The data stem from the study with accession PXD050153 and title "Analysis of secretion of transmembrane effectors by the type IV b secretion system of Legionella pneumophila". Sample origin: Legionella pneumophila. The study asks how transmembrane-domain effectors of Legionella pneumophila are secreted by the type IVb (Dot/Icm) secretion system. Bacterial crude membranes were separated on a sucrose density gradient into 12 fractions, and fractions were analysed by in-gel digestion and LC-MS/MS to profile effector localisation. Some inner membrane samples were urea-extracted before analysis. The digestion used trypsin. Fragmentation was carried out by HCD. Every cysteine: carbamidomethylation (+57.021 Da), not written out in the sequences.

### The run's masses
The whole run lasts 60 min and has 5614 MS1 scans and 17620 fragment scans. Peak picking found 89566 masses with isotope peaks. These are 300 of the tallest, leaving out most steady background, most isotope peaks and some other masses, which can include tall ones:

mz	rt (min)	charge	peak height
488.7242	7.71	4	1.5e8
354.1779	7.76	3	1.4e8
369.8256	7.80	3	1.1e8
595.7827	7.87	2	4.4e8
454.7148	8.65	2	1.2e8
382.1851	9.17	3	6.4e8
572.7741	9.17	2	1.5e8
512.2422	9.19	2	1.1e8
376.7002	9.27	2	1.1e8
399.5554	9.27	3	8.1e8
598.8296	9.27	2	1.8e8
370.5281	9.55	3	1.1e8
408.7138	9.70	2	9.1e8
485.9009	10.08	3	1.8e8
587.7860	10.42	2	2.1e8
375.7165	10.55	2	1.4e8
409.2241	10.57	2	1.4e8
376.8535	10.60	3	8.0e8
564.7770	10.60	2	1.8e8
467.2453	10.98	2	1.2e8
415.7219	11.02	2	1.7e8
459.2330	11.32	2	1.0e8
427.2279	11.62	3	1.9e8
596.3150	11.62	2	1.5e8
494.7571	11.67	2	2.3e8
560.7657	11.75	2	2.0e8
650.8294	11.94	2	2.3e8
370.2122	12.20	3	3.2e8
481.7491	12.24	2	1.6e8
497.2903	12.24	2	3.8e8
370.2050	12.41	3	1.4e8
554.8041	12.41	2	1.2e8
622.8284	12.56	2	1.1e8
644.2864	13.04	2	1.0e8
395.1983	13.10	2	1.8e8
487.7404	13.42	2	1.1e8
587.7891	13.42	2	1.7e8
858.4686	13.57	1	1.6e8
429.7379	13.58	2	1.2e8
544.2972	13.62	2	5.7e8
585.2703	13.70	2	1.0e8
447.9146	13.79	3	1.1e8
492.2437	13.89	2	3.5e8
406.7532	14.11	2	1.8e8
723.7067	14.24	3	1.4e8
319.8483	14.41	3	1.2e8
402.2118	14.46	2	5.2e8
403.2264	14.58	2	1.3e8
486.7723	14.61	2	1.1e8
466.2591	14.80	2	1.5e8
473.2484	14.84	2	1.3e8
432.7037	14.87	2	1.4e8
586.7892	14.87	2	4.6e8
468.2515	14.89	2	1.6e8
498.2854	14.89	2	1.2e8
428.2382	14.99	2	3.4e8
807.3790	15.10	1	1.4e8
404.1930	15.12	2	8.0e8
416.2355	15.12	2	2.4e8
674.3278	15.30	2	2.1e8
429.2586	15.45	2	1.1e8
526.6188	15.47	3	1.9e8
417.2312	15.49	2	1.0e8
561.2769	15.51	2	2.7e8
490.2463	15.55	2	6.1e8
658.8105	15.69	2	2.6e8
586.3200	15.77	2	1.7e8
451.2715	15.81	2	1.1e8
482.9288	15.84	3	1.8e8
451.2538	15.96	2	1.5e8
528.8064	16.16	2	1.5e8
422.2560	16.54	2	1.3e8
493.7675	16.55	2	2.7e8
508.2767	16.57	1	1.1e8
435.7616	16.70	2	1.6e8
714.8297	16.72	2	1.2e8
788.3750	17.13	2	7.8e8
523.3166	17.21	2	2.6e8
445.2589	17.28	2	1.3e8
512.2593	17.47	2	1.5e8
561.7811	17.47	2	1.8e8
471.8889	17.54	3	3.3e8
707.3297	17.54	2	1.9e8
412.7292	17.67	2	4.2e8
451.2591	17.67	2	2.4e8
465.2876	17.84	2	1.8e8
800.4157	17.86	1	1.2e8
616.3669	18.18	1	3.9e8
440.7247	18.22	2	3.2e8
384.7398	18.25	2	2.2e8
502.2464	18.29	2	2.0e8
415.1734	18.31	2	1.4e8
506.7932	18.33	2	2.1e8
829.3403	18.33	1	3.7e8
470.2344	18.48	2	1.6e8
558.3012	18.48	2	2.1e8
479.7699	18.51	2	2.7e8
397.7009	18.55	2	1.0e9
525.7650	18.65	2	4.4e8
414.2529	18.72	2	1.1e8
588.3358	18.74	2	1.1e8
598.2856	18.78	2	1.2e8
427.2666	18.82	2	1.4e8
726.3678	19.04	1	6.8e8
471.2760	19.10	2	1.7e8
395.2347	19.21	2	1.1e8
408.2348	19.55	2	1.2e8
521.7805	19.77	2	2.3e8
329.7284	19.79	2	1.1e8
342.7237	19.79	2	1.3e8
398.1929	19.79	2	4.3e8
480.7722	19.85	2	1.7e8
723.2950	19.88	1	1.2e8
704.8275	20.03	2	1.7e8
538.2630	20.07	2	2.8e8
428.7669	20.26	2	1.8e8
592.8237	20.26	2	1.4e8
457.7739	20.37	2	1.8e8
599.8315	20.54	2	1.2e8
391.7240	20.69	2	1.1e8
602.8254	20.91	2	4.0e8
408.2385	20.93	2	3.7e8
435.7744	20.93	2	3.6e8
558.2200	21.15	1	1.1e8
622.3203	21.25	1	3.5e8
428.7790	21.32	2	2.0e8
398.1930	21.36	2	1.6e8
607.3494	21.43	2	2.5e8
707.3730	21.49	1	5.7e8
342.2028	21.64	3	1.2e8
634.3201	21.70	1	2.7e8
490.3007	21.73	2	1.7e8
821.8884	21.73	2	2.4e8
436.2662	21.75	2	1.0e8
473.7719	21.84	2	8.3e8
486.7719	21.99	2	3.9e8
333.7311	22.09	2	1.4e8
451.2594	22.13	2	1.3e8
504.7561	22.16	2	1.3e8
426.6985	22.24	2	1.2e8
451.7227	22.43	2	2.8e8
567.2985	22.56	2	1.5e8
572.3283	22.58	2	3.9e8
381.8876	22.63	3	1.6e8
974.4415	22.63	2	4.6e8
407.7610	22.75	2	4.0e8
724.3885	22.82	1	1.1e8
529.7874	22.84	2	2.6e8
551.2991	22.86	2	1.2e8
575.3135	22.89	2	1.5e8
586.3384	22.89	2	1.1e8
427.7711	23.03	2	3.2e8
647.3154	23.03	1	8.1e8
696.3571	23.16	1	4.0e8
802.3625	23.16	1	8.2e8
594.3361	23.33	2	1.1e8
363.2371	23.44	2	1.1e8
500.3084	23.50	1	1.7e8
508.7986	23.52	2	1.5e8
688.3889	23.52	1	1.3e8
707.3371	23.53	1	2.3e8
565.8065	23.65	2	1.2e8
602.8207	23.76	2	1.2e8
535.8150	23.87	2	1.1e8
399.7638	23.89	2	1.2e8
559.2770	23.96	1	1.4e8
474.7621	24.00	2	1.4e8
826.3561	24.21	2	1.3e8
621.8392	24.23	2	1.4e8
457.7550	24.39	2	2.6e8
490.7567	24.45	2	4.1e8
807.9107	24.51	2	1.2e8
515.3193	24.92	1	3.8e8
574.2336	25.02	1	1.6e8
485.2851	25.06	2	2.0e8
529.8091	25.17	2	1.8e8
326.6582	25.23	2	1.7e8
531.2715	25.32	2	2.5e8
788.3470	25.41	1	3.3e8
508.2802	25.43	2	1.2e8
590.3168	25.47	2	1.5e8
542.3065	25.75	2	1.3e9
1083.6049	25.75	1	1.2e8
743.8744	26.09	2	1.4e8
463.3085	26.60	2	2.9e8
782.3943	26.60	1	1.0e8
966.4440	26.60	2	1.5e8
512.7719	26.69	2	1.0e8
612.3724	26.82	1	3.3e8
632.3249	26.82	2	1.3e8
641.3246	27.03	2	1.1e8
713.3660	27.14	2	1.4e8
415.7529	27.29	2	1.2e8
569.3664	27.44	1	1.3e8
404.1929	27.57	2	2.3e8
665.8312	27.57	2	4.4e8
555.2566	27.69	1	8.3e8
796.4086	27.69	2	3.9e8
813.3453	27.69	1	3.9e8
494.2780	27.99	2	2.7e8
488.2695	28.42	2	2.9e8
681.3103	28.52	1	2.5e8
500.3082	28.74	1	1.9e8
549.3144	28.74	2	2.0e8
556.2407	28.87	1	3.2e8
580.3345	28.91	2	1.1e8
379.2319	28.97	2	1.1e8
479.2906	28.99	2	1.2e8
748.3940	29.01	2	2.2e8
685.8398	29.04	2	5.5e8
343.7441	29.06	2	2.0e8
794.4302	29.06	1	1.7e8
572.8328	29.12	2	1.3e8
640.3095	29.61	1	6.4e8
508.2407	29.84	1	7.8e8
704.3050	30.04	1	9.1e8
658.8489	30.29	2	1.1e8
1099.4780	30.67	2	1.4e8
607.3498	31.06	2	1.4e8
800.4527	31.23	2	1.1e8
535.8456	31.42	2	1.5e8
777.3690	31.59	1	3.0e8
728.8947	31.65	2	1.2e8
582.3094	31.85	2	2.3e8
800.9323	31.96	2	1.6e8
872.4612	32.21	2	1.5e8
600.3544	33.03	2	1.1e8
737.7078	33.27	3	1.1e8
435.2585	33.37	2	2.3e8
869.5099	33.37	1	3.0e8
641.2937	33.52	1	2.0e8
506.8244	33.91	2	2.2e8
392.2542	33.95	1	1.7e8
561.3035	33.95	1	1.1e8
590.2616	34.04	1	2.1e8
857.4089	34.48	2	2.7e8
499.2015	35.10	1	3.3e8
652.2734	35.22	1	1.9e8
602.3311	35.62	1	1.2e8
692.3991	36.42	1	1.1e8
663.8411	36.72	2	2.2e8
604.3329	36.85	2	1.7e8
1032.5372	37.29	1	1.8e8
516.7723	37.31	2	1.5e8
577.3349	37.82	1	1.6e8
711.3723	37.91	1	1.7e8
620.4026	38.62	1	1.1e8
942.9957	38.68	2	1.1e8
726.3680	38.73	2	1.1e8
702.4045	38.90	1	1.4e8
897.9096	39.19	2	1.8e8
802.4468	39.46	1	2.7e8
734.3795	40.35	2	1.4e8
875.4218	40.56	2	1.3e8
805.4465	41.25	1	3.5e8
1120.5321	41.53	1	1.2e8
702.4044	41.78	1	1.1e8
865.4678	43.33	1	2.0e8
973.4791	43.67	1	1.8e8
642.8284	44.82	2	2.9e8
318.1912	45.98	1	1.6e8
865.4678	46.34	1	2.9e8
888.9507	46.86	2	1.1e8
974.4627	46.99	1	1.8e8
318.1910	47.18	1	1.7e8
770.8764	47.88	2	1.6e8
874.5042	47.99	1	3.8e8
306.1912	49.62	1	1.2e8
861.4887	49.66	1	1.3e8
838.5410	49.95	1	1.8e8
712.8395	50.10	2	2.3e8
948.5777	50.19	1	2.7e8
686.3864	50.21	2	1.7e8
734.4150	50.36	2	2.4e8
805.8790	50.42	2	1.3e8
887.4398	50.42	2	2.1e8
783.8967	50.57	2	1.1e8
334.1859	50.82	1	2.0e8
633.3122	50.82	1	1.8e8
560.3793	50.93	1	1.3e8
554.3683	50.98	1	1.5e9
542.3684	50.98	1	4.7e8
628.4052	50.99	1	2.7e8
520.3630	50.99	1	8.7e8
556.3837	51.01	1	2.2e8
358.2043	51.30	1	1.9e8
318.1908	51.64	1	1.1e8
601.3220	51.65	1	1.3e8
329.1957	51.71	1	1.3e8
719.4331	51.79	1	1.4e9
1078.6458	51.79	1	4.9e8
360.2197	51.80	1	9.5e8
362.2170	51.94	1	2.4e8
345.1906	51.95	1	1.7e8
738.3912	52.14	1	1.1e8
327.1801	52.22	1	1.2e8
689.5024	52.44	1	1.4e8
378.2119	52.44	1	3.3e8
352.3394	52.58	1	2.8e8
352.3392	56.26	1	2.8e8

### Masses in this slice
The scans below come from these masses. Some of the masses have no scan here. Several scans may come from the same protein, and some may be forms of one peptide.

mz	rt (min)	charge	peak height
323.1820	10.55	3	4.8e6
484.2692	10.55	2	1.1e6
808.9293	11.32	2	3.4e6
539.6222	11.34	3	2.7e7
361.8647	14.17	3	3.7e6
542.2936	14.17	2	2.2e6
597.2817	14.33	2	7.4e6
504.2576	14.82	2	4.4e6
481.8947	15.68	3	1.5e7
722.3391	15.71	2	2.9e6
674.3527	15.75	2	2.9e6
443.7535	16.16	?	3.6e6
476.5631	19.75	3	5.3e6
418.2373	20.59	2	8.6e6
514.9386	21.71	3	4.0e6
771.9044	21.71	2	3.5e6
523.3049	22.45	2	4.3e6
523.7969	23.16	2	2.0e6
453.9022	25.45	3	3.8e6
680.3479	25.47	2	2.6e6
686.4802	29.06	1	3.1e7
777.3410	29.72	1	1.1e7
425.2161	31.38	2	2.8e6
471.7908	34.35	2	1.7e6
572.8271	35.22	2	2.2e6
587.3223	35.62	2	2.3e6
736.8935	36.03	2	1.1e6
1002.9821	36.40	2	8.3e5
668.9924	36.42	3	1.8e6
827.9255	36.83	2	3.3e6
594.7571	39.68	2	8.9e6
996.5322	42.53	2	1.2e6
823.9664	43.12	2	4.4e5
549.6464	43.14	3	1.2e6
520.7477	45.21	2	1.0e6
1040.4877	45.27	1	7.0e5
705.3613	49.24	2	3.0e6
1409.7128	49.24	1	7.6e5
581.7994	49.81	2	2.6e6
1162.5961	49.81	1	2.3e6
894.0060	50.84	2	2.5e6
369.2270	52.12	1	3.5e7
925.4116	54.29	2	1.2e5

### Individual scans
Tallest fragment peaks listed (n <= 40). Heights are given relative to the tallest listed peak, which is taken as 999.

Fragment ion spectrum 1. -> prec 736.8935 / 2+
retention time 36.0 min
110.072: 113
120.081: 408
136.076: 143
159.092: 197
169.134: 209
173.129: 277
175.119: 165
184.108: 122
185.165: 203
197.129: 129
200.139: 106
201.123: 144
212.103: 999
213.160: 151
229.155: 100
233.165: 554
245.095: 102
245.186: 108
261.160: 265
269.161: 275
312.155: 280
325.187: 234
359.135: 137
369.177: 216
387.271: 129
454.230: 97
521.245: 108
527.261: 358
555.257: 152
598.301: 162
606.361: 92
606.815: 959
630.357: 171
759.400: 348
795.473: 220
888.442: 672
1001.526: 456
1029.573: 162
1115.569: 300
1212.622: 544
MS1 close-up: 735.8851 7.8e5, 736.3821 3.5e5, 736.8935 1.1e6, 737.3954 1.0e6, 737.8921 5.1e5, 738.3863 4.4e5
Putative peptide: LFPNIEEQDIVR
Reliability: 0.99
Other candidates: none
Peak assignments: 120.08 [immonium F]; 175.12 [y1]; 184.11 [internal PN-CO]; 185.17 [internal IV-CO]; 212.10 [internal PN]; 213.16 [internal IV]; 233.17 [a2]; 261.16 [b2]; 325.19 [internal PNI]; 387.27 [y3]; 454.23 [internal PNIE]; 598.30 [y10-NH3^2]; 606.82 [y10^2]; 630.36 [y5]; 759.40 [y6]; 888.44 [y7]; 1001.53 [y8]; 1115.57 [y9]; 1212.62 [y10]

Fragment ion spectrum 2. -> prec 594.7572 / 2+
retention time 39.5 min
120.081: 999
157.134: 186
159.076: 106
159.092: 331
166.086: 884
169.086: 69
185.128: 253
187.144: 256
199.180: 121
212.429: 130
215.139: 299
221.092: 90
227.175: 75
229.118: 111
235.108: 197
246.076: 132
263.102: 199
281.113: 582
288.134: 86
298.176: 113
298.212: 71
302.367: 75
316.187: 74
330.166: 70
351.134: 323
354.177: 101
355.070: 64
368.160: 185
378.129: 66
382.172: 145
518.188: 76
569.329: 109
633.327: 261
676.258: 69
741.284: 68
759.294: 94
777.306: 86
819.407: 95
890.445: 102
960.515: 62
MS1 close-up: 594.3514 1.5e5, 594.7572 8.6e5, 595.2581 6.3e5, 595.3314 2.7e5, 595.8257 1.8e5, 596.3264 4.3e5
Putative peptide: unassigned

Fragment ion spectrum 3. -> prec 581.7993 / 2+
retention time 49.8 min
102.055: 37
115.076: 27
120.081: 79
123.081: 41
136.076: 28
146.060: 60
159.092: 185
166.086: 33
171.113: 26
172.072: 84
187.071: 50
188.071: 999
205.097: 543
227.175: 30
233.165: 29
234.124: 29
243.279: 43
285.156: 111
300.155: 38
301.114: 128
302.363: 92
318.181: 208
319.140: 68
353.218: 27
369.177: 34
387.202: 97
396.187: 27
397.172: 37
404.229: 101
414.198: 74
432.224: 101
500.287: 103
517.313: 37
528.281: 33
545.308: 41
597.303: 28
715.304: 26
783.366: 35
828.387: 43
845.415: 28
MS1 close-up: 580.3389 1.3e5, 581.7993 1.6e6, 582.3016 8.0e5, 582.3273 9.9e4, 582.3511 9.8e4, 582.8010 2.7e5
Putative peptide: LGNFINGELW
Reliability: 0.99
Other candidates: none
Peak assignments: 102.06 [immonium E]; 120.08 [immonium F]; 159.09 [immonium W]; 171.11 [b2]; 205.10 [y1]; 285.16 [b3]; 300.16 [internal GEL]; 301.11 [internal NGE]; 318.18 [y2]; 319.14 [internal GNF]; 404.23 [a4]; 414.20 [internal INGE]; 432.22 [b4]; 517.31 [a5]; 528.28 [b5-NH3]; 545.31 [b5]; 828.39 [b8-NH3]; 845.42 [b8]

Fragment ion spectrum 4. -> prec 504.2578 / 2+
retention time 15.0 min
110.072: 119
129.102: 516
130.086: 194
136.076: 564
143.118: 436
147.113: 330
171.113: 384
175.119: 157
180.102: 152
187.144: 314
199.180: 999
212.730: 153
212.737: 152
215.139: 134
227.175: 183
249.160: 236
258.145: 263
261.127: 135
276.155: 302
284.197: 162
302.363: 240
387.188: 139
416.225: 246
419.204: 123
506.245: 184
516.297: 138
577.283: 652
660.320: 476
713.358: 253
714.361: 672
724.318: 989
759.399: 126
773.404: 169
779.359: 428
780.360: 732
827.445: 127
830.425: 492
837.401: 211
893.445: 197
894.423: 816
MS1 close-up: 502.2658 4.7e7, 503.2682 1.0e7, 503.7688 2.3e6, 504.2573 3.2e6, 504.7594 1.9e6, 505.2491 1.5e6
Putative peptide: LGIM(+15.99)ATEEK
Reliability: 0.99
Other candidates: none
Peak assignments: 129.10 [y1-H2O]; 130.09 [y1-NH3]; 143.12 [a2]; 147.11 [y1]; 171.11 [b2]; 258.15 [y2-H2O]; 261.13 [internal IM(+15.99)]; 276.16 [y2]; 284.20 [b3]; 387.19 [y3-H2O]; 419.20 [y7^2]; 506.25 [y4]; 577.28 [y5]; 660.32 [y6-CH4SO]; 724.32 [y6]; 773.40 [y7-CH4SO]; 830.43 [y8-CH4SO]; 837.40 [y7]; 894.42 [y8]

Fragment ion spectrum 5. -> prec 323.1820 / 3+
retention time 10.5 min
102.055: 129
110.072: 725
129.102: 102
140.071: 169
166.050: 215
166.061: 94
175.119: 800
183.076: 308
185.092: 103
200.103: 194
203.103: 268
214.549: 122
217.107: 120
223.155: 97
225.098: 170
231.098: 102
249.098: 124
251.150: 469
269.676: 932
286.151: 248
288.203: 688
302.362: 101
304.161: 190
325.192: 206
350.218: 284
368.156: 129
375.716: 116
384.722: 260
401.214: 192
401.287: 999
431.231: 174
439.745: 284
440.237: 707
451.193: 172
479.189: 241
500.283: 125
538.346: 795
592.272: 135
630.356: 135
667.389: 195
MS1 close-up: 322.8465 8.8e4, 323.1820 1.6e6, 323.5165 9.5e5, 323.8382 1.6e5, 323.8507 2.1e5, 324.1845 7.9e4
Putative peptide: AQTEHLIR
Reliability: 0.99
Other candidates: none
Peak assignments: 102.06 [immonium E]; 110.07 [immonium H]; 175.12 [y1]; 183.08 [b2-NH3]; 200.10 [b2]; 203.10 [internal TE-CO]; 223.16 [internal HL-CO]; 231.10 [internal TE]; 251.15 [internal HL]; 269.68 [y4^2]; 288.20 [y2]; 325.19 [y5-H2O^2]; 368.16 [internal TEH]; 375.72 [y6-H2O^2]; 384.72 [y6^2]; 401.29 [y3]; 439.75 [y7-H2O^2]; 440.24 [y7-NH3^2]; 538.35 [y4]; 667.39 [y5]

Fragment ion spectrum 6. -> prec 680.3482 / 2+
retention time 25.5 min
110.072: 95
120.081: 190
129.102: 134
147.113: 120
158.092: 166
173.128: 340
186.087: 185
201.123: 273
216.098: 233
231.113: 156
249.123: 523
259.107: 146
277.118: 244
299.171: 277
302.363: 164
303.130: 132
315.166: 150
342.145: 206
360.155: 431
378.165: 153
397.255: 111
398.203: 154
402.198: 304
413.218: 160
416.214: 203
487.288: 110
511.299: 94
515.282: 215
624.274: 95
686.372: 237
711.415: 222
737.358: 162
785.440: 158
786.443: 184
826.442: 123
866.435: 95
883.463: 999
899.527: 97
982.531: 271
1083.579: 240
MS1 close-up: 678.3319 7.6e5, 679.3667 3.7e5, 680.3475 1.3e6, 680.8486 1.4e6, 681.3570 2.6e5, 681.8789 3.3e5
Putative peptide: EFTVGDSLNHIK
Reliability: 0.99
Other candidates: none
Peak assignments: 110.07 [immonium H]; 120.08 [immonium F]; 129.10 [y1-H2O]; 147.11 [y1]; 173.13 [internal TV-CO]; 201.12 [internal TV]; 249.12 [a2]; 259.11 [b2-H2O]; 277.12 [b2]; 315.17 [internal SLN]; 360.16 [b3-H2O]; 378.17 [b3]; 397.26 [y3]; 511.30 [y4]; 711.42 [y6]; 826.44 [y7]; 866.44 [y8-NH3]; 883.46 [y8]; 982.53 [y9]; 1083.58 [y10]

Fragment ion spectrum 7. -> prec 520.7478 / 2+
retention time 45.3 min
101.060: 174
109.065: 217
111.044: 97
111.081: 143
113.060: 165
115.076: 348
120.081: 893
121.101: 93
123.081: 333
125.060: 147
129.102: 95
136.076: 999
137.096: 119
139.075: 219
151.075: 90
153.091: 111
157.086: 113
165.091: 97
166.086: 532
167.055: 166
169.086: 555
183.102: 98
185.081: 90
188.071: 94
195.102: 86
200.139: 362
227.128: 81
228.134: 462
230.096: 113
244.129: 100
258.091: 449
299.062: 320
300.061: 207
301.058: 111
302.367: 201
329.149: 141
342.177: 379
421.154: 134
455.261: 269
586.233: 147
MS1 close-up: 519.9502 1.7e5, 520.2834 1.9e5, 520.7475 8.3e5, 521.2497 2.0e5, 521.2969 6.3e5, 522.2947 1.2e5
Putative peptide: NINLPCYF
Reliability: 0.98
Other candidates: none
Peak assignments: 120.08 [immonium F]; 136.08 [immonium Y]; 166.09 [y1]; 200.14 [a2]; 228.13 [b2]; 230.10 [internal PC-CO]; 258.09 [internal PC]; 329.15 [y2]; 342.18 [b3]; 421.15 [internal PCY]; 455.26 [b4]; 586.23 [y4]

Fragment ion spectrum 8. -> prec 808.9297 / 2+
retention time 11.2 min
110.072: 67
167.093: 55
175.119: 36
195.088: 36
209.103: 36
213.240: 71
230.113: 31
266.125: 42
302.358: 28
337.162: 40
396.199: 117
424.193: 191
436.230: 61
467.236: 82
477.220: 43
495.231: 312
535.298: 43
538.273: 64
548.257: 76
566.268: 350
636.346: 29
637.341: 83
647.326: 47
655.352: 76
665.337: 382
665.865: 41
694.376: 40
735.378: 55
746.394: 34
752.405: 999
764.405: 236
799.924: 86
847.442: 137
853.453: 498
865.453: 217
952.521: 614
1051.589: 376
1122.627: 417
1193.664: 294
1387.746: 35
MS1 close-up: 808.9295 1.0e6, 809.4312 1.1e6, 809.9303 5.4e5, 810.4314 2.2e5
Putative peptide: TQGHAAVVTPPPSQAR
Reliability: 0.99
Other candidates: none
Peak assignments: 110.07 [immonium H]; 167.09 [internal GH-CO]; 175.12 [y1]; 195.09 [internal GH]; 209.10 [internal HA]; 230.11 [b2]; 266.13 [internal GHA]; 337.16 [internal GHAA]; 396.20 [a4]; 424.19 [b4]; 467.24 [a5]; 477.22 [b5-H2O]; 495.23 [b5]; 538.27 [a6]; 548.26 [b6-H2O]; 566.27 [b6]; 637.34 [y6-H2O]; 647.33 [b7-H2O]; 655.35 [y6]; 665.34 [b7]; 665.87 [y13^2]; 694.38 [y14^2]; 735.38 [y7-NH3]; 746.39 [b8-H2O]; 752.41 [y7]; 764.41 [b8]; 799.92 [precursor-H2O^2]; 847.44 [b9-H2O]; 853.45 [y8]; 865.45 [b9]; 952.52 [y9]; 1051.59 [y10]; 1122.63 [y11]; 1193.66 [y12]; 1387.75 [y14]

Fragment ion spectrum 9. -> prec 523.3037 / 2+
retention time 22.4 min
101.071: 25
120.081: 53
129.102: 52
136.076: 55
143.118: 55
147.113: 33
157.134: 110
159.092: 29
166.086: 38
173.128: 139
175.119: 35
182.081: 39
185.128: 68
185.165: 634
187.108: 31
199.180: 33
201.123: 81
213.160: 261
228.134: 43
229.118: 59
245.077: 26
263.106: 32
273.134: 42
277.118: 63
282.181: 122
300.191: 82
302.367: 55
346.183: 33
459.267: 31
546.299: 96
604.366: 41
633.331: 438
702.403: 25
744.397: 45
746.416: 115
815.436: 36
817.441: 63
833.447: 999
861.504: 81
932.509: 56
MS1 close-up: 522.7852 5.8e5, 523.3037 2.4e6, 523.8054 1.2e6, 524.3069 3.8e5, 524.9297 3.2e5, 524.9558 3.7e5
Putative peptide: IVSISSINGR
Reliability: 0.99
Other candidates: none
Peak assignments: 173.13 [internal SI-CO]; 175.12 [y1]; 185.17 [a2]; 187.11 [internal VS]; 201.12 [internal SI]; 213.16 [b2]; 228.13 [internal IN]; 282.18 [b3-H2O]; 300.19 [b3]; 346.18 [y3]; 459.27 [y4]; 546.30 [y5]; 633.33 [y6]; 746.42 [y7]; 815.44 [y8-H2O]; 833.45 [y8]; 932.51 [y9]

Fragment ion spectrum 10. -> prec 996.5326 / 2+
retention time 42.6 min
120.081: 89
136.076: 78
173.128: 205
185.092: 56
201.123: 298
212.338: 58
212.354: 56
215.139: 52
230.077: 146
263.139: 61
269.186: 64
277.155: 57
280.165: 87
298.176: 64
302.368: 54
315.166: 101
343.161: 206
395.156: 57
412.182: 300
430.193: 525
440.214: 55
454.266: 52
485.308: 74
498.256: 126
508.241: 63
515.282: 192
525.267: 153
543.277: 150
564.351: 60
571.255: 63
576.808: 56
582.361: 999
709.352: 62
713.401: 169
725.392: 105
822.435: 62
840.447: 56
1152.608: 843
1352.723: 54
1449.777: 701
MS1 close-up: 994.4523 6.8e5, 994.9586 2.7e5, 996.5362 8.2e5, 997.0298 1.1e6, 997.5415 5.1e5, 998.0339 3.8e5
Putative peptide: SINDLPSIPNEVMPPQLK
Reliability: 0.99
Other candidates: none
Peak assignments: 173.13 [a2]; 185.09 [internal PS]; 201.12 [b2]; 230.08 [internal ND]; 280.17 [internal LPS-H2O]; 298.18 [internal LPS]; 315.17 [b3]; 343.16 [internal IND]; 412.18 [b4-H2O]; 430.19 [b4]; 440.21 [internal NDLP]; 485.31 [y4]; 515.28 [a5]; 525.27 [b5-H2O]; 543.28 [b5]; 571.26 [internal PNEVM]; 576.81 [y10^2]; 582.36 [y5]; 709.35 [b7-H2O]; 713.40 [y6]; 725.39 [y13^2]; 822.44 [b8-H2O]; 840.45 [b8]; 1152.61 [y10]; 1352.72 [y12]; 1449.78 [y13]

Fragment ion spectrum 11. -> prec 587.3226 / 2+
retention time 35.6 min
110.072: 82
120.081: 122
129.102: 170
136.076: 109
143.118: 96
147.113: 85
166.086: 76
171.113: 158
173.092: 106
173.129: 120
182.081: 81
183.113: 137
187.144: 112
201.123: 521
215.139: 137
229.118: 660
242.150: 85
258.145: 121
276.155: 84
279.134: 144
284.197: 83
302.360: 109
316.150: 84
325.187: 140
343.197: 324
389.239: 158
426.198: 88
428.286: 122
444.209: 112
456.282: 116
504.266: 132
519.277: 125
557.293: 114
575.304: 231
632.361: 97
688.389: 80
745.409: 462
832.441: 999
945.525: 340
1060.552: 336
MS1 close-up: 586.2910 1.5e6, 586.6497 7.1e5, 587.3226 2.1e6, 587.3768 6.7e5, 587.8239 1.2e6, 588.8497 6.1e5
Putative peptide: IDISGLADIEK
Reliability: 0.99
Other candidates: none
Peak assignments: 129.10 [y1-H2O]; 143.12 [internal GL-CO]; 147.11 [y1]; 171.11 [internal GL]; 201.12 [a2]; 229.12 [b2]; 242.15 [internal GLA]; 258.15 [y2-H2O]; 276.16 [y2]; 316.15 [internal DIS]; 389.24 [y3]; 504.27 [y4]; 557.29 [y5-H2O]; 575.30 [y5]; 688.39 [y6]; 745.41 [y7]; 832.44 [y8]; 945.53 [y9]; 1060.55 [y10]

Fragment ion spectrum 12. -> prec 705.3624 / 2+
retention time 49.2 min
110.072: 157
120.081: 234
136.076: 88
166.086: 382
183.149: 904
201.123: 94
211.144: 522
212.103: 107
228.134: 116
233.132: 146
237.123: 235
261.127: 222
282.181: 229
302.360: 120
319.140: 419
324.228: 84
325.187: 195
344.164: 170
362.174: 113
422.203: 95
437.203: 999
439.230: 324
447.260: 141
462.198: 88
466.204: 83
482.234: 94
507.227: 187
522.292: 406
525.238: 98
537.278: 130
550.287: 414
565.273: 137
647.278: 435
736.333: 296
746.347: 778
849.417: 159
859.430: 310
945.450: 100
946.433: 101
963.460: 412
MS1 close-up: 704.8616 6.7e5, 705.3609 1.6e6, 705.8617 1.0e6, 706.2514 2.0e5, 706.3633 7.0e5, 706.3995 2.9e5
Putative peptide: M(+15.99)LTYPNINPIAF
Reliability: 0.99
Other candidates: none
Peak assignments: 120.08 [immonium F]; 136.08 [immonium Y]; 166.09 [y1]; 233.13 [a2]; 237.12 [y2]; 261.13 [b2]; 282.18 [internal PIA]; 325.19 [internal PNI]; 344.16 [b3-H2O]; 362.17 [b3]; 439.23 [internal PNIN]; 447.26 [y4]; 507.23 [b4-H2O]; 525.24 [b4]; 736.33 [b6]; 849.42 [b7]; 945.45 [b8-H2O]; 946.43 [b8-NH3]; 963.46 [b8]

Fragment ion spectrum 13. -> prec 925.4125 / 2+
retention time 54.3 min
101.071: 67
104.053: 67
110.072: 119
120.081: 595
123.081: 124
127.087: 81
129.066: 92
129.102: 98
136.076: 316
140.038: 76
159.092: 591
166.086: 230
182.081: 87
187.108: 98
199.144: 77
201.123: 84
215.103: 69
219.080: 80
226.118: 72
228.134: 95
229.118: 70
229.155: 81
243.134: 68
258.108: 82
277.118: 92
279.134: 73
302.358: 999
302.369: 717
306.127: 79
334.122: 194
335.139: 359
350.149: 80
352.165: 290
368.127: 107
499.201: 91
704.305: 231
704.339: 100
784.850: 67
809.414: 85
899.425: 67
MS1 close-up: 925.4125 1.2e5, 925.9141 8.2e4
Putative peptide: no confident match

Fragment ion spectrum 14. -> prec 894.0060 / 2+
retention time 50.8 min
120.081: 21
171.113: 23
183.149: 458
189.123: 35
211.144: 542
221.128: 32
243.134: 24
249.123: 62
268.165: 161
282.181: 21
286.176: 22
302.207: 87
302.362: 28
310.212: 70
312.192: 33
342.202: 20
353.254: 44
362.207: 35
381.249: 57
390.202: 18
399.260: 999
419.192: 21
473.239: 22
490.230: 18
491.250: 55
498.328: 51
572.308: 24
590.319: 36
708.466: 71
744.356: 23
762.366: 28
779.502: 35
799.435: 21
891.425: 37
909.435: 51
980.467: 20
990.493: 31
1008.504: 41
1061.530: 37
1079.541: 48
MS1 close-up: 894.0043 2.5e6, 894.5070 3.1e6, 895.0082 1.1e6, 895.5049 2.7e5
Putative peptide: TFLEVGDFVAPLVPLGL
Reliability: 0.99
Other candidates: none
Peak assignments: 120.08 [immonium F]; 171.11 [y2-H2O]; 183.15 [internal PL-CO]; 189.12 [y2]; 211.14 [internal PL]; 221.13 [a2]; 243.13 [internal LE]; 249.12 [b2]; 268.17 [internal VAP]; 282.18 [internal APL]; 302.21 [y3]; 310.21 [internal PLV]; 342.20 [internal LEV]; 362.21 [b3]; 381.25 [y4-H2O]; 390.20 [internal FLE]; 399.26 [y4]; 419.19 [internal VGDF]; 473.24 [b4-H2O]; 491.25 [b4]; 498.33 [y5]; 572.31 [b5-H2O]; 590.32 [b5]; 708.47 [y7]; 744.36 [b7-H2O]; 762.37 [b7]; 779.50 [y8]; 891.43 [b8-H2O]; 909.44 [b8]; 990.49 [b9-H2O]; 1008.50 [b9]; 1061.53 [b10-H2O]; 1079.54 [b10]

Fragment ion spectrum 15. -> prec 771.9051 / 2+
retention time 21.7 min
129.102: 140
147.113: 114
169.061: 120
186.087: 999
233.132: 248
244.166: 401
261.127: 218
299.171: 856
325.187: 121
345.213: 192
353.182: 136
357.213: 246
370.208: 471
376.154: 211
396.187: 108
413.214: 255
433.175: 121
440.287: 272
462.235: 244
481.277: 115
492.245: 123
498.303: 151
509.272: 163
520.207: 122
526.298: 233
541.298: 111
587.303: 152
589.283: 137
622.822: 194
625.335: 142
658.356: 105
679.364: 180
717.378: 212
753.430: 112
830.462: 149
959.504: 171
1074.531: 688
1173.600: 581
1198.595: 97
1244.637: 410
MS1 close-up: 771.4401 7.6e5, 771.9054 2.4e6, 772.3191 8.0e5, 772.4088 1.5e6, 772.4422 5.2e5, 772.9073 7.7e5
Putative peptide: ANLAVDEIKEDTPK
Reliability: 0.99
Other candidates: none
Peak assignments: 129.10 [y1-H2O]; 147.11 [y1]; 169.06 [b2-NH3]; 186.09 [b2]; 244.17 [y2]; 299.17 [b3]; 345.21 [y3]; 353.18 [b4-NH3]; 370.21 [b4]; 587.30 [y10^2]; 589.28 [y5]; 622.82 [y11^2]; 679.36 [y12^2]; 717.38 [y6]; 830.46 [y7]; 959.50 [y8]; 1074.53 [y9]; 1173.60 [y10]; 1198.60 [b11]; 1244.64 [y11]

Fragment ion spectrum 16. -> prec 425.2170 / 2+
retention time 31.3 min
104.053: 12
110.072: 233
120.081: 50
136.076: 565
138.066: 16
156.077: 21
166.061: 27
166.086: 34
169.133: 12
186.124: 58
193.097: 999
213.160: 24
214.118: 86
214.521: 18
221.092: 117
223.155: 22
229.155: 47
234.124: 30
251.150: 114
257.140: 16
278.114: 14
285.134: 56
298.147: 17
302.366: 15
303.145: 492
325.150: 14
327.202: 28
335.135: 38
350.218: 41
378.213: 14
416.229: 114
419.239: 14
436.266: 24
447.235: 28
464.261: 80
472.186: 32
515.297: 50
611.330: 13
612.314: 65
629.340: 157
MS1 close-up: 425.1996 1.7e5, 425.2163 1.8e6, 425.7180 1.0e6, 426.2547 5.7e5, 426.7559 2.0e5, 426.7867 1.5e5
Putative peptide: GYNVIHF
Reliability: 0.98
Other candidates: none
Peak assignments: 110.07 [immonium H]; 120.08 [immonium F]; 136.08 [immonium Y]; 166.09 [y1]; 186.12 [internal NV-CO]; 193.10 [a2]; 213.16 [internal VI]; 214.12 [internal NV]; 221.09 [b2]; 223.16 [internal IH-CO]; 251.15 [internal IH]; 278.11 [internal YN]; 285.13 [y2-H2O]; 303.15 [y2]; 327.20 [internal NVI]; 335.14 [b3]; 350.22 [internal VIH]; 416.23 [y3]; 464.26 [internal NVIH]; 515.30 [y4]; 612.31 [y5-NH3]; 629.34 [y5]

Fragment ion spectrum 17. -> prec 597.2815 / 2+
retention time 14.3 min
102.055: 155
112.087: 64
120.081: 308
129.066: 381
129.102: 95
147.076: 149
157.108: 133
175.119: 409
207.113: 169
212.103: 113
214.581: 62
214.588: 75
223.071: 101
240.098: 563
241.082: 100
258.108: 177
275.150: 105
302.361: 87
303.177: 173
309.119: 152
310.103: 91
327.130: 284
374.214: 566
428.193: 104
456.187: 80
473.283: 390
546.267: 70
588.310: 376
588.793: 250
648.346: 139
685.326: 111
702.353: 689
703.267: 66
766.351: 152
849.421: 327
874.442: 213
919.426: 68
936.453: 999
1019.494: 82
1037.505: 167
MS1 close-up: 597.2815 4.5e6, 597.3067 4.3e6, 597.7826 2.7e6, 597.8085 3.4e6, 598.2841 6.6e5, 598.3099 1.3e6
Putative peptide: EQSFNDVAQR
Reliability: 0.99
Other candidates: none
Peak assignments: 102.06 [a1]; 112.09 [immonium R-NH3]; 120.08 [immonium F]; 157.11 [y1-H2O]; 175.12 [y1]; 240.10 [b2-H2O]; 241.08 [b2-NH3]; 258.11 [b2]; 303.18 [y2]; 327.13 [b3-H2O]; 374.21 [y3]; 473.28 [y4]; 588.31 [y5]; 685.33 [y6-NH3]; 702.35 [y6]; 703.27 [b6-H2O]; 849.42 [y7]; 919.43 [y8-NH3]; 936.45 [y8]
Further peaks fit a co-eluting peptide: RYPEGYPVGR, 2+, precursor 597.31. Ions: 546.27 [b4]; 648.35 [y6]; 766.35 [b6]; 874.44 [y8]; 1019.49 [b9]; 1037.51 [y9]

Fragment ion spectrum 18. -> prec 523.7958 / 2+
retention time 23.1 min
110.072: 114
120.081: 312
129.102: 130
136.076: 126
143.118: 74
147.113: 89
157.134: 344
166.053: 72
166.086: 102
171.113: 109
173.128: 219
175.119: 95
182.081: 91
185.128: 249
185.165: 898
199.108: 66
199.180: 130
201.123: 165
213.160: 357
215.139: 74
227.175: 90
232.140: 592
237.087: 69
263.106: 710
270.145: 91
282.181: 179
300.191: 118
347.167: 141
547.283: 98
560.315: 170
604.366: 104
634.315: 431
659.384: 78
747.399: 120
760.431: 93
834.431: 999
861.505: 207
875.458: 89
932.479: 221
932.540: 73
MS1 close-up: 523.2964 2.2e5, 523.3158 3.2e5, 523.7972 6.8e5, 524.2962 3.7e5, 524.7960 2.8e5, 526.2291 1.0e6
Against scan 9, the neutral mass is about 0.98 Da heavier. The peaks in common include that scan's b2, b3 and y1. Shifted by that mass: that scan's y3 to 347.17, y5 to 547.28, y6 to 634.32, y7 to 747.40, y8 to 834.43.
Putative peptide: IVSISSIN(+0.98)GR
Reliability: 0.99
Other candidates: none
Peak assignments: 173.13 [internal SI-CO]; 175.12 [y1]; 185.17 [a2]; 201.12 [internal SI]; 213.16 [b2]; 232.14 [y2]; 282.18 [b3-H2O]; 300.19 [b3]; 347.17 [y3]; 547.28 [y5]; 634.32 [y6]; 747.40 [y7]; 834.43 [y8]

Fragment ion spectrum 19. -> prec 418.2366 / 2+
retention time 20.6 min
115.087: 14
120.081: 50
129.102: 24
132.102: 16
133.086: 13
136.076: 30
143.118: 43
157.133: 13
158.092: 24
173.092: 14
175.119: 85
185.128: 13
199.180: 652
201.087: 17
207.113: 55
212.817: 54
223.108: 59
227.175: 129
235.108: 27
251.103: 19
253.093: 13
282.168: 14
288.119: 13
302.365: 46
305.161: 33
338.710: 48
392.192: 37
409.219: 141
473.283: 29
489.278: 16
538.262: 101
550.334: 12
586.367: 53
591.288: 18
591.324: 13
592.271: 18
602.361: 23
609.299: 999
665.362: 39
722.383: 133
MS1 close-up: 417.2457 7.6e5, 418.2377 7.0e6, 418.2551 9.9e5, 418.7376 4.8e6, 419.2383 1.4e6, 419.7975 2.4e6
Putative peptide: LIAESFR
Reliability: 0.99
Other candidates: none
Peak assignments: 120.08 [immonium F]; 157.13 [internal IA-CO]; 158.09 [y1-NH3]; 173.09 [internal AE-CO]; 175.12 [y1]; 185.13 [internal IA]; 199.18 [a2]; 201.09 [internal AE]; 207.11 [internal SF-CO]; 227.18 [b2]; 235.11 [internal SF]; 288.12 [internal AES]; 305.16 [y2-NH3]; 392.19 [y3-NH3]; 409.22 [y3]; 538.26 [y4]; 591.29 [y5-H2O]; 592.27 [y5-NH3]; 609.30 [y5]; 722.38 [y6]

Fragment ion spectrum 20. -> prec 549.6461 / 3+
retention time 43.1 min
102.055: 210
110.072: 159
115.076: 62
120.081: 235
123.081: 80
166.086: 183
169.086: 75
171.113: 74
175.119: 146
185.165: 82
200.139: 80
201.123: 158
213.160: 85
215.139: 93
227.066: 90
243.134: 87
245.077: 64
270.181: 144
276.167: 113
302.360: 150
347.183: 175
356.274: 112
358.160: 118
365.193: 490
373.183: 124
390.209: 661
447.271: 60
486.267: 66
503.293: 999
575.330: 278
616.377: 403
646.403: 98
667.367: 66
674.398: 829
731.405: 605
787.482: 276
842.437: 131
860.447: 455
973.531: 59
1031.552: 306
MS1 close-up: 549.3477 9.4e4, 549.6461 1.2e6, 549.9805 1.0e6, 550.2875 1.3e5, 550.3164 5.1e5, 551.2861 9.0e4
Putative peptide: NIHPLVIEDLLNTR
Reliability: 0.99
Other candidates: none
Peak assignments: 102.06 [immonium E]; 110.07 [immonium H]; 175.12 [y1]; 185.17 [internal LV-CO]; 200.14 [a2]; 213.16 [internal LV]; 215.14 [internal IE-CO]; 227.07 [internal ED-H2O]; 243.13 [internal IE]; 245.08 [internal ED]; 276.17 [y2]; 347.18 [b3-H2O]; 358.16 [internal IED]; 365.19 [b3]; 373.18 [y3-NH3]; 390.21 [y3]; 447.27 [internal HPLV]; 486.27 [y4-NH3]; 503.29 [y4]; 575.33 [b5]; 616.38 [y5]; 646.40 [a6]; 667.37 [internal PLVIED]; 674.40 [b6]; 731.41 [y6]; 787.48 [b7]; 842.44 [y7-H2O]; 860.45 [y7]; 973.53 [y8]; 1031.55 [b9]

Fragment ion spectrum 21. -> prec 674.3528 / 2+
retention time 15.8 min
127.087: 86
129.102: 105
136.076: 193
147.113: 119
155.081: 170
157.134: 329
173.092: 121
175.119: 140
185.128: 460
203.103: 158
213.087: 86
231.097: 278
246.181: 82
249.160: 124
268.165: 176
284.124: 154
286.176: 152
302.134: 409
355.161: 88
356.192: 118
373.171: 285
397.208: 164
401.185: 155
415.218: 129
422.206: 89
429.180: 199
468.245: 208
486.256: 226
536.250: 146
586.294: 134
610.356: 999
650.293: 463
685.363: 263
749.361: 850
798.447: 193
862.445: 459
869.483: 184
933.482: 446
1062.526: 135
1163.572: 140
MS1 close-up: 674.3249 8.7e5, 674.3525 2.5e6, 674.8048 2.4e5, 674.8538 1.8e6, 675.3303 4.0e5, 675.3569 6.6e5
Putative peptide: IATEAIVNNM(+15.99)QK
Reliability: 0.99
Other candidates: none
Peak assignments: 129.10 [y1-H2O]; 147.11 [y1]; 155.08 [internal AT-H2O]; 157.13 [a2]; 173.09 [internal AT]; 185.13 [b2]; 203.10 [internal TE-CO]; 213.09 [internal TE-H2O]; 231.10 [internal TE]; 268.17 [b3-H2O]; 284.12 [internal ATE-H2O]; 286.18 [b3]; 302.13 [internal ATE]; 373.17 [internal ATEA]; 397.21 [b4-H2O]; 415.22 [b4]; 422.21 [y3]; 468.25 [b5-H2O]; 486.26 [b5]; 536.25 [y4]; 586.29 [y5-CH4SO]; 650.29 [y5]; 685.36 [y6-CH4SO]; 749.36 [y6]; 798.45 [y7-CH4SO]; 862.45 [y7]; 869.48 [y8-CH4SO]; 933.48 [y8]; 1062.53 [y9]; 1163.57 [y10]

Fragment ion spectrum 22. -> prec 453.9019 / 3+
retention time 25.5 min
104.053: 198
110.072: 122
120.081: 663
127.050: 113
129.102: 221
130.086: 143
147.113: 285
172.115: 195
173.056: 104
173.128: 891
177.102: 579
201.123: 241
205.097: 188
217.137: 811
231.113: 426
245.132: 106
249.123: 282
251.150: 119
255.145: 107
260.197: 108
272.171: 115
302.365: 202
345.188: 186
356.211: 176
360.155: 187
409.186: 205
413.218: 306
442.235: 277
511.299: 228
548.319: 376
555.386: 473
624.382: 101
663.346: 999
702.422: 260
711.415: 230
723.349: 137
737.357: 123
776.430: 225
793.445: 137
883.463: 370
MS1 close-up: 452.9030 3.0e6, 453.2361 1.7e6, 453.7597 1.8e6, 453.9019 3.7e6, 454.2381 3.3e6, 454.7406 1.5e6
Same neutral mass as scan 6, at another charge and at about the same time. Shared peaks include that scan's y1, y4, y6 and y8.
Putative peptide: EFTVGDSLNHIK
Reliability: 0.99
Other candidates: none
Peak assignments: 110.07 [immonium H]; 120.08 [immonium F]; 129.10 [y1-H2O]; 130.09 [y1-NH3]; 147.11 [y1]; 249.12 [a2]; 260.20 [y2]; 356.21 [y6^2]; 360.16 [b3-H2O]; 442.24 [y8^2]; 511.30 [y4]; 624.38 [y5]; 711.42 [y6]; 883.46 [y8]

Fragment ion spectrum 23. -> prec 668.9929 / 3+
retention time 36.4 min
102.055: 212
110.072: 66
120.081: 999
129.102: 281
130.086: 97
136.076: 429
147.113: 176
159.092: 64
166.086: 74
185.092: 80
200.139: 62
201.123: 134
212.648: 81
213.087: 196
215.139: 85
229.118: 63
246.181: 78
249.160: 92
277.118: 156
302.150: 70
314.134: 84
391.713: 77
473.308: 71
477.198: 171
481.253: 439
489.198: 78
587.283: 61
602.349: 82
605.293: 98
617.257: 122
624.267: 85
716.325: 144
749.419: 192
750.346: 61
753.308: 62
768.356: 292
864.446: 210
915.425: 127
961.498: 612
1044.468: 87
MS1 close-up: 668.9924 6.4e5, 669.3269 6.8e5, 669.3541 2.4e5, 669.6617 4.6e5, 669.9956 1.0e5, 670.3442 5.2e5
Putative peptide: KYPDTYFEPDFEQVVK
Reliability: 0.99
Other candidates: none
Peak assignments: 102.06 [immonium E]; 120.08 [immonium F]; 129.10 [y1-H2O]; 130.09 [y1-NH3]; 136.08 [immonium Y]; 147.11 [y1]; 185.09 [internal PD-CO]; 213.09 [internal PD]; 246.18 [y2]; 277.12 [internal FE]; 314.13 [internal PDT]; 473.31 [y4]; 477.20 [internal YPDT]; 481.25 [y8^2]; 489.20 [internal FEPD]; 587.28 [b5-H2O]; 602.35 [y5]; 605.29 [b5]; 617.26 [internal PDFEQ]; 624.27 [internal PDTYF]; 716.33 [internal PDFEQV]; 749.42 [y6]; 750.35 [b6-H2O]; 753.31 [internal PDTYFE]; 768.36 [b6]; 864.45 [y7]; 915.43 [b7]; 961.50 [y8]; 1044.47 [b8]

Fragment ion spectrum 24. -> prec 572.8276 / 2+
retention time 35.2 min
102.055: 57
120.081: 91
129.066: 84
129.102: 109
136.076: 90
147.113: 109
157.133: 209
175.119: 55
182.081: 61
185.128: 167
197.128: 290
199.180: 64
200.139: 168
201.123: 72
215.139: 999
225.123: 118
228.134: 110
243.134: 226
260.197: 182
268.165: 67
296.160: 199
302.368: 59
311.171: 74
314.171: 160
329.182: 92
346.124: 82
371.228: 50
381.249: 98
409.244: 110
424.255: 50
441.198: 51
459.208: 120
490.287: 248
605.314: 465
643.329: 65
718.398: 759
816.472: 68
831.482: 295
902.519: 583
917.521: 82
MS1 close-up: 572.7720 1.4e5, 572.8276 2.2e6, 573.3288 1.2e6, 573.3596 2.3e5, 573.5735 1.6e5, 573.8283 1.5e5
Putative peptide: EIALLDTEIK
Reliability: 0.99
Other candidates: none
Peak assignments: 102.06 [a1]; 129.10 [y1-H2O]; 147.11 [y1]; 157.13 [internal IA-CO]; 185.13 [internal IA]; 215.14 [a2]; 225.12 [b2-H2O]; 243.13 [b2]; 260.20 [y2]; 296.16 [b3-H2O]; 314.17 [b3]; 346.12 [internal DTE]; 371.23 [y3-H2O]; 409.24 [b4-H2O]; 459.21 [internal LDTE]; 490.29 [y4]; 605.31 [y5]; 718.40 [y6]; 831.48 [y7]; 902.52 [y8]

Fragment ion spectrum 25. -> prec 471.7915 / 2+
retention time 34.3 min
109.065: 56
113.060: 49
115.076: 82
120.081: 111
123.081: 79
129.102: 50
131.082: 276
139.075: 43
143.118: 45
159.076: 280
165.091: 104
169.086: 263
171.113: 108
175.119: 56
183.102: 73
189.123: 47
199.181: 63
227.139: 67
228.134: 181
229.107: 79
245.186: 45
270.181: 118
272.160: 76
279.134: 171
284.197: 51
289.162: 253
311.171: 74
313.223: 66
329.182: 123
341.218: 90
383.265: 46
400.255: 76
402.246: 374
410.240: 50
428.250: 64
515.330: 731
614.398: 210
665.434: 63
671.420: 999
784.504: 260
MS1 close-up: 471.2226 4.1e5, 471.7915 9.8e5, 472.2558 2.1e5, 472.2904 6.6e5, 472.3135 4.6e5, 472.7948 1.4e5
Putative peptide: SALGVILGGR
Reliability: 0.99
Other candidates: none
Peak assignments: 131.08 [a2]; 143.12 [internal LG-CO]; 159.08 [b2]; 171.11 [internal LG]; 175.12 [y1]; 228.13 [internal LGG]; 270.18 [internal LGV]; 272.16 [b3]; 284.20 [internal ILG]; 289.16 [y3]; 311.17 [b4-H2O]; 329.18 [b4]; 341.22 [internal ALGV]; 383.27 [internal LGVI]; 400.26 [a5]; 402.25 [y4]; 410.24 [b5-H2O]; 428.25 [b5]; 515.33 [y5]; 614.40 [y6]; 671.42 [y7]; 784.50 [y8]

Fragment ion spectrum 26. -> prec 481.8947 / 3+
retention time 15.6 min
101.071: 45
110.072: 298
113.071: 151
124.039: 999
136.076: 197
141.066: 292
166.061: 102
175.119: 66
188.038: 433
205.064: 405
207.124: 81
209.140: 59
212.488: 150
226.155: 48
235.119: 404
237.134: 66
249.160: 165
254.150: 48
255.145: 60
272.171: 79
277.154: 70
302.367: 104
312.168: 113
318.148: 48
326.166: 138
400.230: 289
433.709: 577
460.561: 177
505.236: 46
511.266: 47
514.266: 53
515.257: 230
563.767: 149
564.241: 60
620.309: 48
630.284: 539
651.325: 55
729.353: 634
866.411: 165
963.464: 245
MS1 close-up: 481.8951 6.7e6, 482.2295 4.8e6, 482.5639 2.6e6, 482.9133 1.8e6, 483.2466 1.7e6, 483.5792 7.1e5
Putative peptide: GM(+15.99)IYPHVDDQPR
Reliability: 0.99
Other candidates: none
Peak assignments: 101.07 [immonium Q]; 110.07 [immonium H]; 136.08 [immonium Y]; 141.07 [b2-CH4SO]; 175.12 [y1]; 205.06 [b2]; 207.12 [internal PH-CO]; 209.14 [internal HV-CO]; 235.12 [internal PH]; 237.13 [internal HV]; 249.16 [internal IY-CO]; 254.15 [b3-CH4SO]; 255.15 [y2-NH3]; 272.17 [y2]; 277.15 [internal IY]; 318.15 [b3]; 400.23 [y3]; 433.71 [y7^2]; 460.56 [precursor-CH4SO^3]; 511.27 [internal IYPH]; 514.27 [b5-CH4SO]; 515.26 [y4]; 563.77 [y9^2]; 564.24 [internal PHVDD]; 620.31 [y10^2]; 630.28 [y5]; 651.33 [b6-CH4SO]; 729.35 [y6]; 866.41 [y7]; 963.46 [y8]

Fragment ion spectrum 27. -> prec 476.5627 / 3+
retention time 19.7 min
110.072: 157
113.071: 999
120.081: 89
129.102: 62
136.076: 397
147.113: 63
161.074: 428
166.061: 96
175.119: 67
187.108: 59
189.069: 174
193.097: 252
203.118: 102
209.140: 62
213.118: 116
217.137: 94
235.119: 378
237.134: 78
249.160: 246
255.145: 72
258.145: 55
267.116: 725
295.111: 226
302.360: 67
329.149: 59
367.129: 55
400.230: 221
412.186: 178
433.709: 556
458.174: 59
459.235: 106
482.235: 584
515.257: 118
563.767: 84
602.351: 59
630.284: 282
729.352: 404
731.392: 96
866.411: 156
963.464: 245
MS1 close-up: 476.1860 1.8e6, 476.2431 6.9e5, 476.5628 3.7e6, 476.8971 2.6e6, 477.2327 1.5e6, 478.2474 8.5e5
Against scan 26, this peptide measures about 16.00 Da lighter. The peaks in common include scan 26's y3, y4, y5, y6, y7, y7^2, y8 and y9^2. Shifted by that mass: that scan's b2 to 189.07.
Putative peptide: GMIYPHVDDQPR
Reliability: 0.99
Other candidates: none
Peak assignments: 110.07 [immonium H]; 136.08 [immonium Y]; 161.07 [a2]; 175.12 [y1]; 189.07 [b2]; 209.14 [internal HV-CO]; 235.12 [internal PH]; 237.13 [internal HV]; 255.15 [y2-NH3]; 400.23 [y3]; 433.71 [y7^2]; 482.24 [y8^2]; 515.26 [y4]; 563.77 [y9^2]; 630.28 [y5]; 729.35 [y6]; 866.41 [y7]; 963.46 [y8]

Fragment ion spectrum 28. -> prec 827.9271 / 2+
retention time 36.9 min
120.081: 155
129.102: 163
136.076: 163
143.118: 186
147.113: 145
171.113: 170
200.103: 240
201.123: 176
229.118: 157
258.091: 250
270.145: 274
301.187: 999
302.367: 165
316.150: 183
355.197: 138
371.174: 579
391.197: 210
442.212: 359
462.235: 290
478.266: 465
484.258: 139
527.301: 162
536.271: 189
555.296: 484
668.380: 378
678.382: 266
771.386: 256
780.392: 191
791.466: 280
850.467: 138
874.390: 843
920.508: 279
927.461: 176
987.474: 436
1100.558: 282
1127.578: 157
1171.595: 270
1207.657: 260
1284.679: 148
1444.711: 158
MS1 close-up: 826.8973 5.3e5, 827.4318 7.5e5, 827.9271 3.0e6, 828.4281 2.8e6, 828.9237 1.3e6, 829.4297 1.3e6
Putative peptide: IPCLALLGSGEGGEPGK
Reliability: 0.99
Other candidates: none
Peak assignments: 129.10 [y1-H2O]; 143.12 [internal LG-CO]; 147.11 [y1]; 171.11 [internal LG]; 258.09 [internal PC]; 301.19 [y3]; 371.17 [b3]; 442.21 [internal PCLA]; 484.26 [b4]; 527.30 [a5]; 555.30 [b5]; 668.38 [b6]; 771.39 [y16^2]; 874.39 [y10]; 987.47 [y11]; 1100.56 [y12]; 1171.60 [y13]; 1284.68 [y14]; 1444.71 [y15]

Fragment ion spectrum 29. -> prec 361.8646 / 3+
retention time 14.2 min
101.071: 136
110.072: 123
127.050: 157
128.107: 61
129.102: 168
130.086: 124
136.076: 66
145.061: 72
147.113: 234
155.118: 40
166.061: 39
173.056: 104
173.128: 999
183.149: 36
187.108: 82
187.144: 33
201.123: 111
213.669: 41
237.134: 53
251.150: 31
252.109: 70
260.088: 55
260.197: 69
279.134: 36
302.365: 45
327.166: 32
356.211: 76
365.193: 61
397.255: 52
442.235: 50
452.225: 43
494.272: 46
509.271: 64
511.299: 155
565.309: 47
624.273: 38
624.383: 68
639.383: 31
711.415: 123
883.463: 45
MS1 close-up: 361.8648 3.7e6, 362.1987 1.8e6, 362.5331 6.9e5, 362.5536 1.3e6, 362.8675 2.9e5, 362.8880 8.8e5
Against scan 6, this peptide measures about 276.11 Da lighter. The peaks in common include scan 6's y1, y3, y4, y6 and y8.
Putative peptide: TVGDSLNHIK
Reliability: 0.99
Other candidates: none
Peak assignments: 110.07 [immonium H]; 129.10 [y1-H2O]; 130.09 [y1-NH3]; 145.06 [internal GD-CO]; 147.11 [y1]; 173.06 [internal GD]; 173.13 [a2]; 201.12 [b2]; 251.15 [internal HI]; 252.11 [internal NH]; 260.09 [internal GDS]; 260.20 [y2]; 356.21 [y6^2]; 365.19 [internal LNH]; 397.26 [y3]; 442.24 [y8^2]; 452.23 [internal SLNH]; 494.27 [y4-NH3]; 511.30 [y4]; 624.38 [y5]; 711.42 [y6]; 883.46 [y8]

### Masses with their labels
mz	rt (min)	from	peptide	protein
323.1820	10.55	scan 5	AQTEHLIR	Alpha/beta hydrolase (A0AAN5PKK8)
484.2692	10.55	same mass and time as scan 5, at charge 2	AQTEHLIR	Alpha/beta hydrolase (A0AAN5PKK8)
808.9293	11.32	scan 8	TQGHAAVVTPPPSQAR	Uncharacterized protein (A0A2S6F1F1)
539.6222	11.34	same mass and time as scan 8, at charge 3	TQGHAAVVTPPPSQAR	Uncharacterized protein (A0A2S6F1F1)
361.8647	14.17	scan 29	TVGDSLNHIK	Alpha/beta hydrolase (A0AAN5PKK8)
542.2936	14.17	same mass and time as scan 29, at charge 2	TVGDSLNHIK	Alpha/beta hydrolase (A0AAN5PKK8)
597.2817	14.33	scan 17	EQSFNDVAQR	Microtubule-binding protein (A0AAN5PFR1)
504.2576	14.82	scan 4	LGIM(+15.99)ATEEK	Microtubule-binding protein (A0AAN5PFR1)
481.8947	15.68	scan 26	GM(+15.99)IYPHVDDQPR	lgt
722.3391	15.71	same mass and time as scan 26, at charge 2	GM(+15.99)IYPHVDDQPR	lgt
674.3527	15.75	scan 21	IATEAIVNNM(+15.99)QK	FUSC family protein (A0AAN5PHE9)
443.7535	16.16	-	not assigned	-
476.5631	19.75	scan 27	GMIYPHVDDQPR	lgt
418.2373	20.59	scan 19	LIAESFR	lgt
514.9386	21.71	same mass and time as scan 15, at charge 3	ANLAVDEIKEDTPK	Microtubule-binding protein (A0AAN5PFR1)
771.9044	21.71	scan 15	ANLAVDEIKEDTPK	Microtubule-binding protein (A0AAN5PFR1)
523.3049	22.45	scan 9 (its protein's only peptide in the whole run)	IVSISSINGR	Acetoacetyl-CoA reductase (A0A2S6F635) (rests on one peptide)
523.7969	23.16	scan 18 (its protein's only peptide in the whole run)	IVSISSIN(+0.98)GR	Acetoacetyl-CoA reductase (A0A2S6F635) (rests on one peptide)
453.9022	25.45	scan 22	EFTVGDSLNHIK	Alpha/beta hydrolase (A0AAN5PKK8)
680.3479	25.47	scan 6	EFTVGDSLNHIK	Alpha/beta hydrolase (A0AAN5PKK8)
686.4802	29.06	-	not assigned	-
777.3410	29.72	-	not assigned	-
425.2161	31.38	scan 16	GYNVIHF	Alpha/beta hydrolase (A0AAN5PKK8)
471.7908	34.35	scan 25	SALGVILGGR	lgt
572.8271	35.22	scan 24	EIALLDTEIK	FUSC family protein (A0AAN5PHE9)
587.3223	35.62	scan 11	IDISGLADIEK	corA
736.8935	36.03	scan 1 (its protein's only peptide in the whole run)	LFPNIEEQDIVR	L,D-transpeptidase (A0A2S6EZ29) (rests on one peptide)
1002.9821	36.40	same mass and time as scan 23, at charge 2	KYPDTYFEPDFEQVVK	Alpha/beta hydrolase (A0AAN5PKK8)
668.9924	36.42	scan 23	KYPDTYFEPDFEQVVK	Alpha/beta hydrolase (A0AAN5PKK8)
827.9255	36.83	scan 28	IPCLALLGSGEGGEPGK	Alpha/beta hydrolase (A0AAN5PKK8)
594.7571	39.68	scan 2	not assigned	-
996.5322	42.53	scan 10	SINDLPSIPNEVMPPQLK	Alpha/beta hydrolase (A0AAN5PKK8)
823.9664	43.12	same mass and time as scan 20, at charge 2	NIHPLVIEDLLNTR	corA
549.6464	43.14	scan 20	NIHPLVIEDLLNTR	corA
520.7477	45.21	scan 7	NINLPCYF	Alpha/beta hydrolase (A0AAN5PKK8)
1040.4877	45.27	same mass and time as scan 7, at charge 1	NINLPCYF	Alpha/beta hydrolase (A0AAN5PKK8)
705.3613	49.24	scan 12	M(+15.99)LTYPNINPIAF	lgt
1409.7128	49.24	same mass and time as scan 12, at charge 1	M(+15.99)LTYPNINPIAF	lgt
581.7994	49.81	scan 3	LGNFINGELW	lgt
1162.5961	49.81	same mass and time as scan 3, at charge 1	LGNFINGELW	lgt
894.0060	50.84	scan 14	TFLEVGDFVAPLVPLGL	lgt
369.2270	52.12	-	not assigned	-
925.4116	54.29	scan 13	not assigned	-

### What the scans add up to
- Scans 3, 12, 14, 19, 25, 26 and 27: 6 peptides of Phosphatidylglycerol--prolipoprotein diacylglyceryl transferase (lgt, Q5ZRL2). These scans cover residues 1-12, 60-69, 119-135, 140-149, 158-169 and 214-220 of its 256 residues.
- Scans 4, 15 and 17: 3 peptides of Microtubule-binding protein (JBJ86_07520, A0AAN5PFR1). These scans cover residues 7-20, 311-320 and 377-385 of its 405 residues.
- Scans 5, 6, 7, 10, 16, 22, 23, 28 and 29: 8 peptides of Alpha/beta hydrolase (JBJ86_10725, A0AAN5PKK8). These scans cover residues 138-145, 183-189, 200-215, 288-313 and 329-357 of its 402 residues.
- Scans 11 and 20: 2 peptides of Magnesium transport protein CorA (corA, A0A2S6EUC0). These scans cover residues 65-75 and 84-97 of its 354 residues.
- Scans 21 and 24: 2 peptides of FUSC family protein (JBJ86_06690, A0AAN5PHE9). These scans cover residues 311-332 of its 348 residues.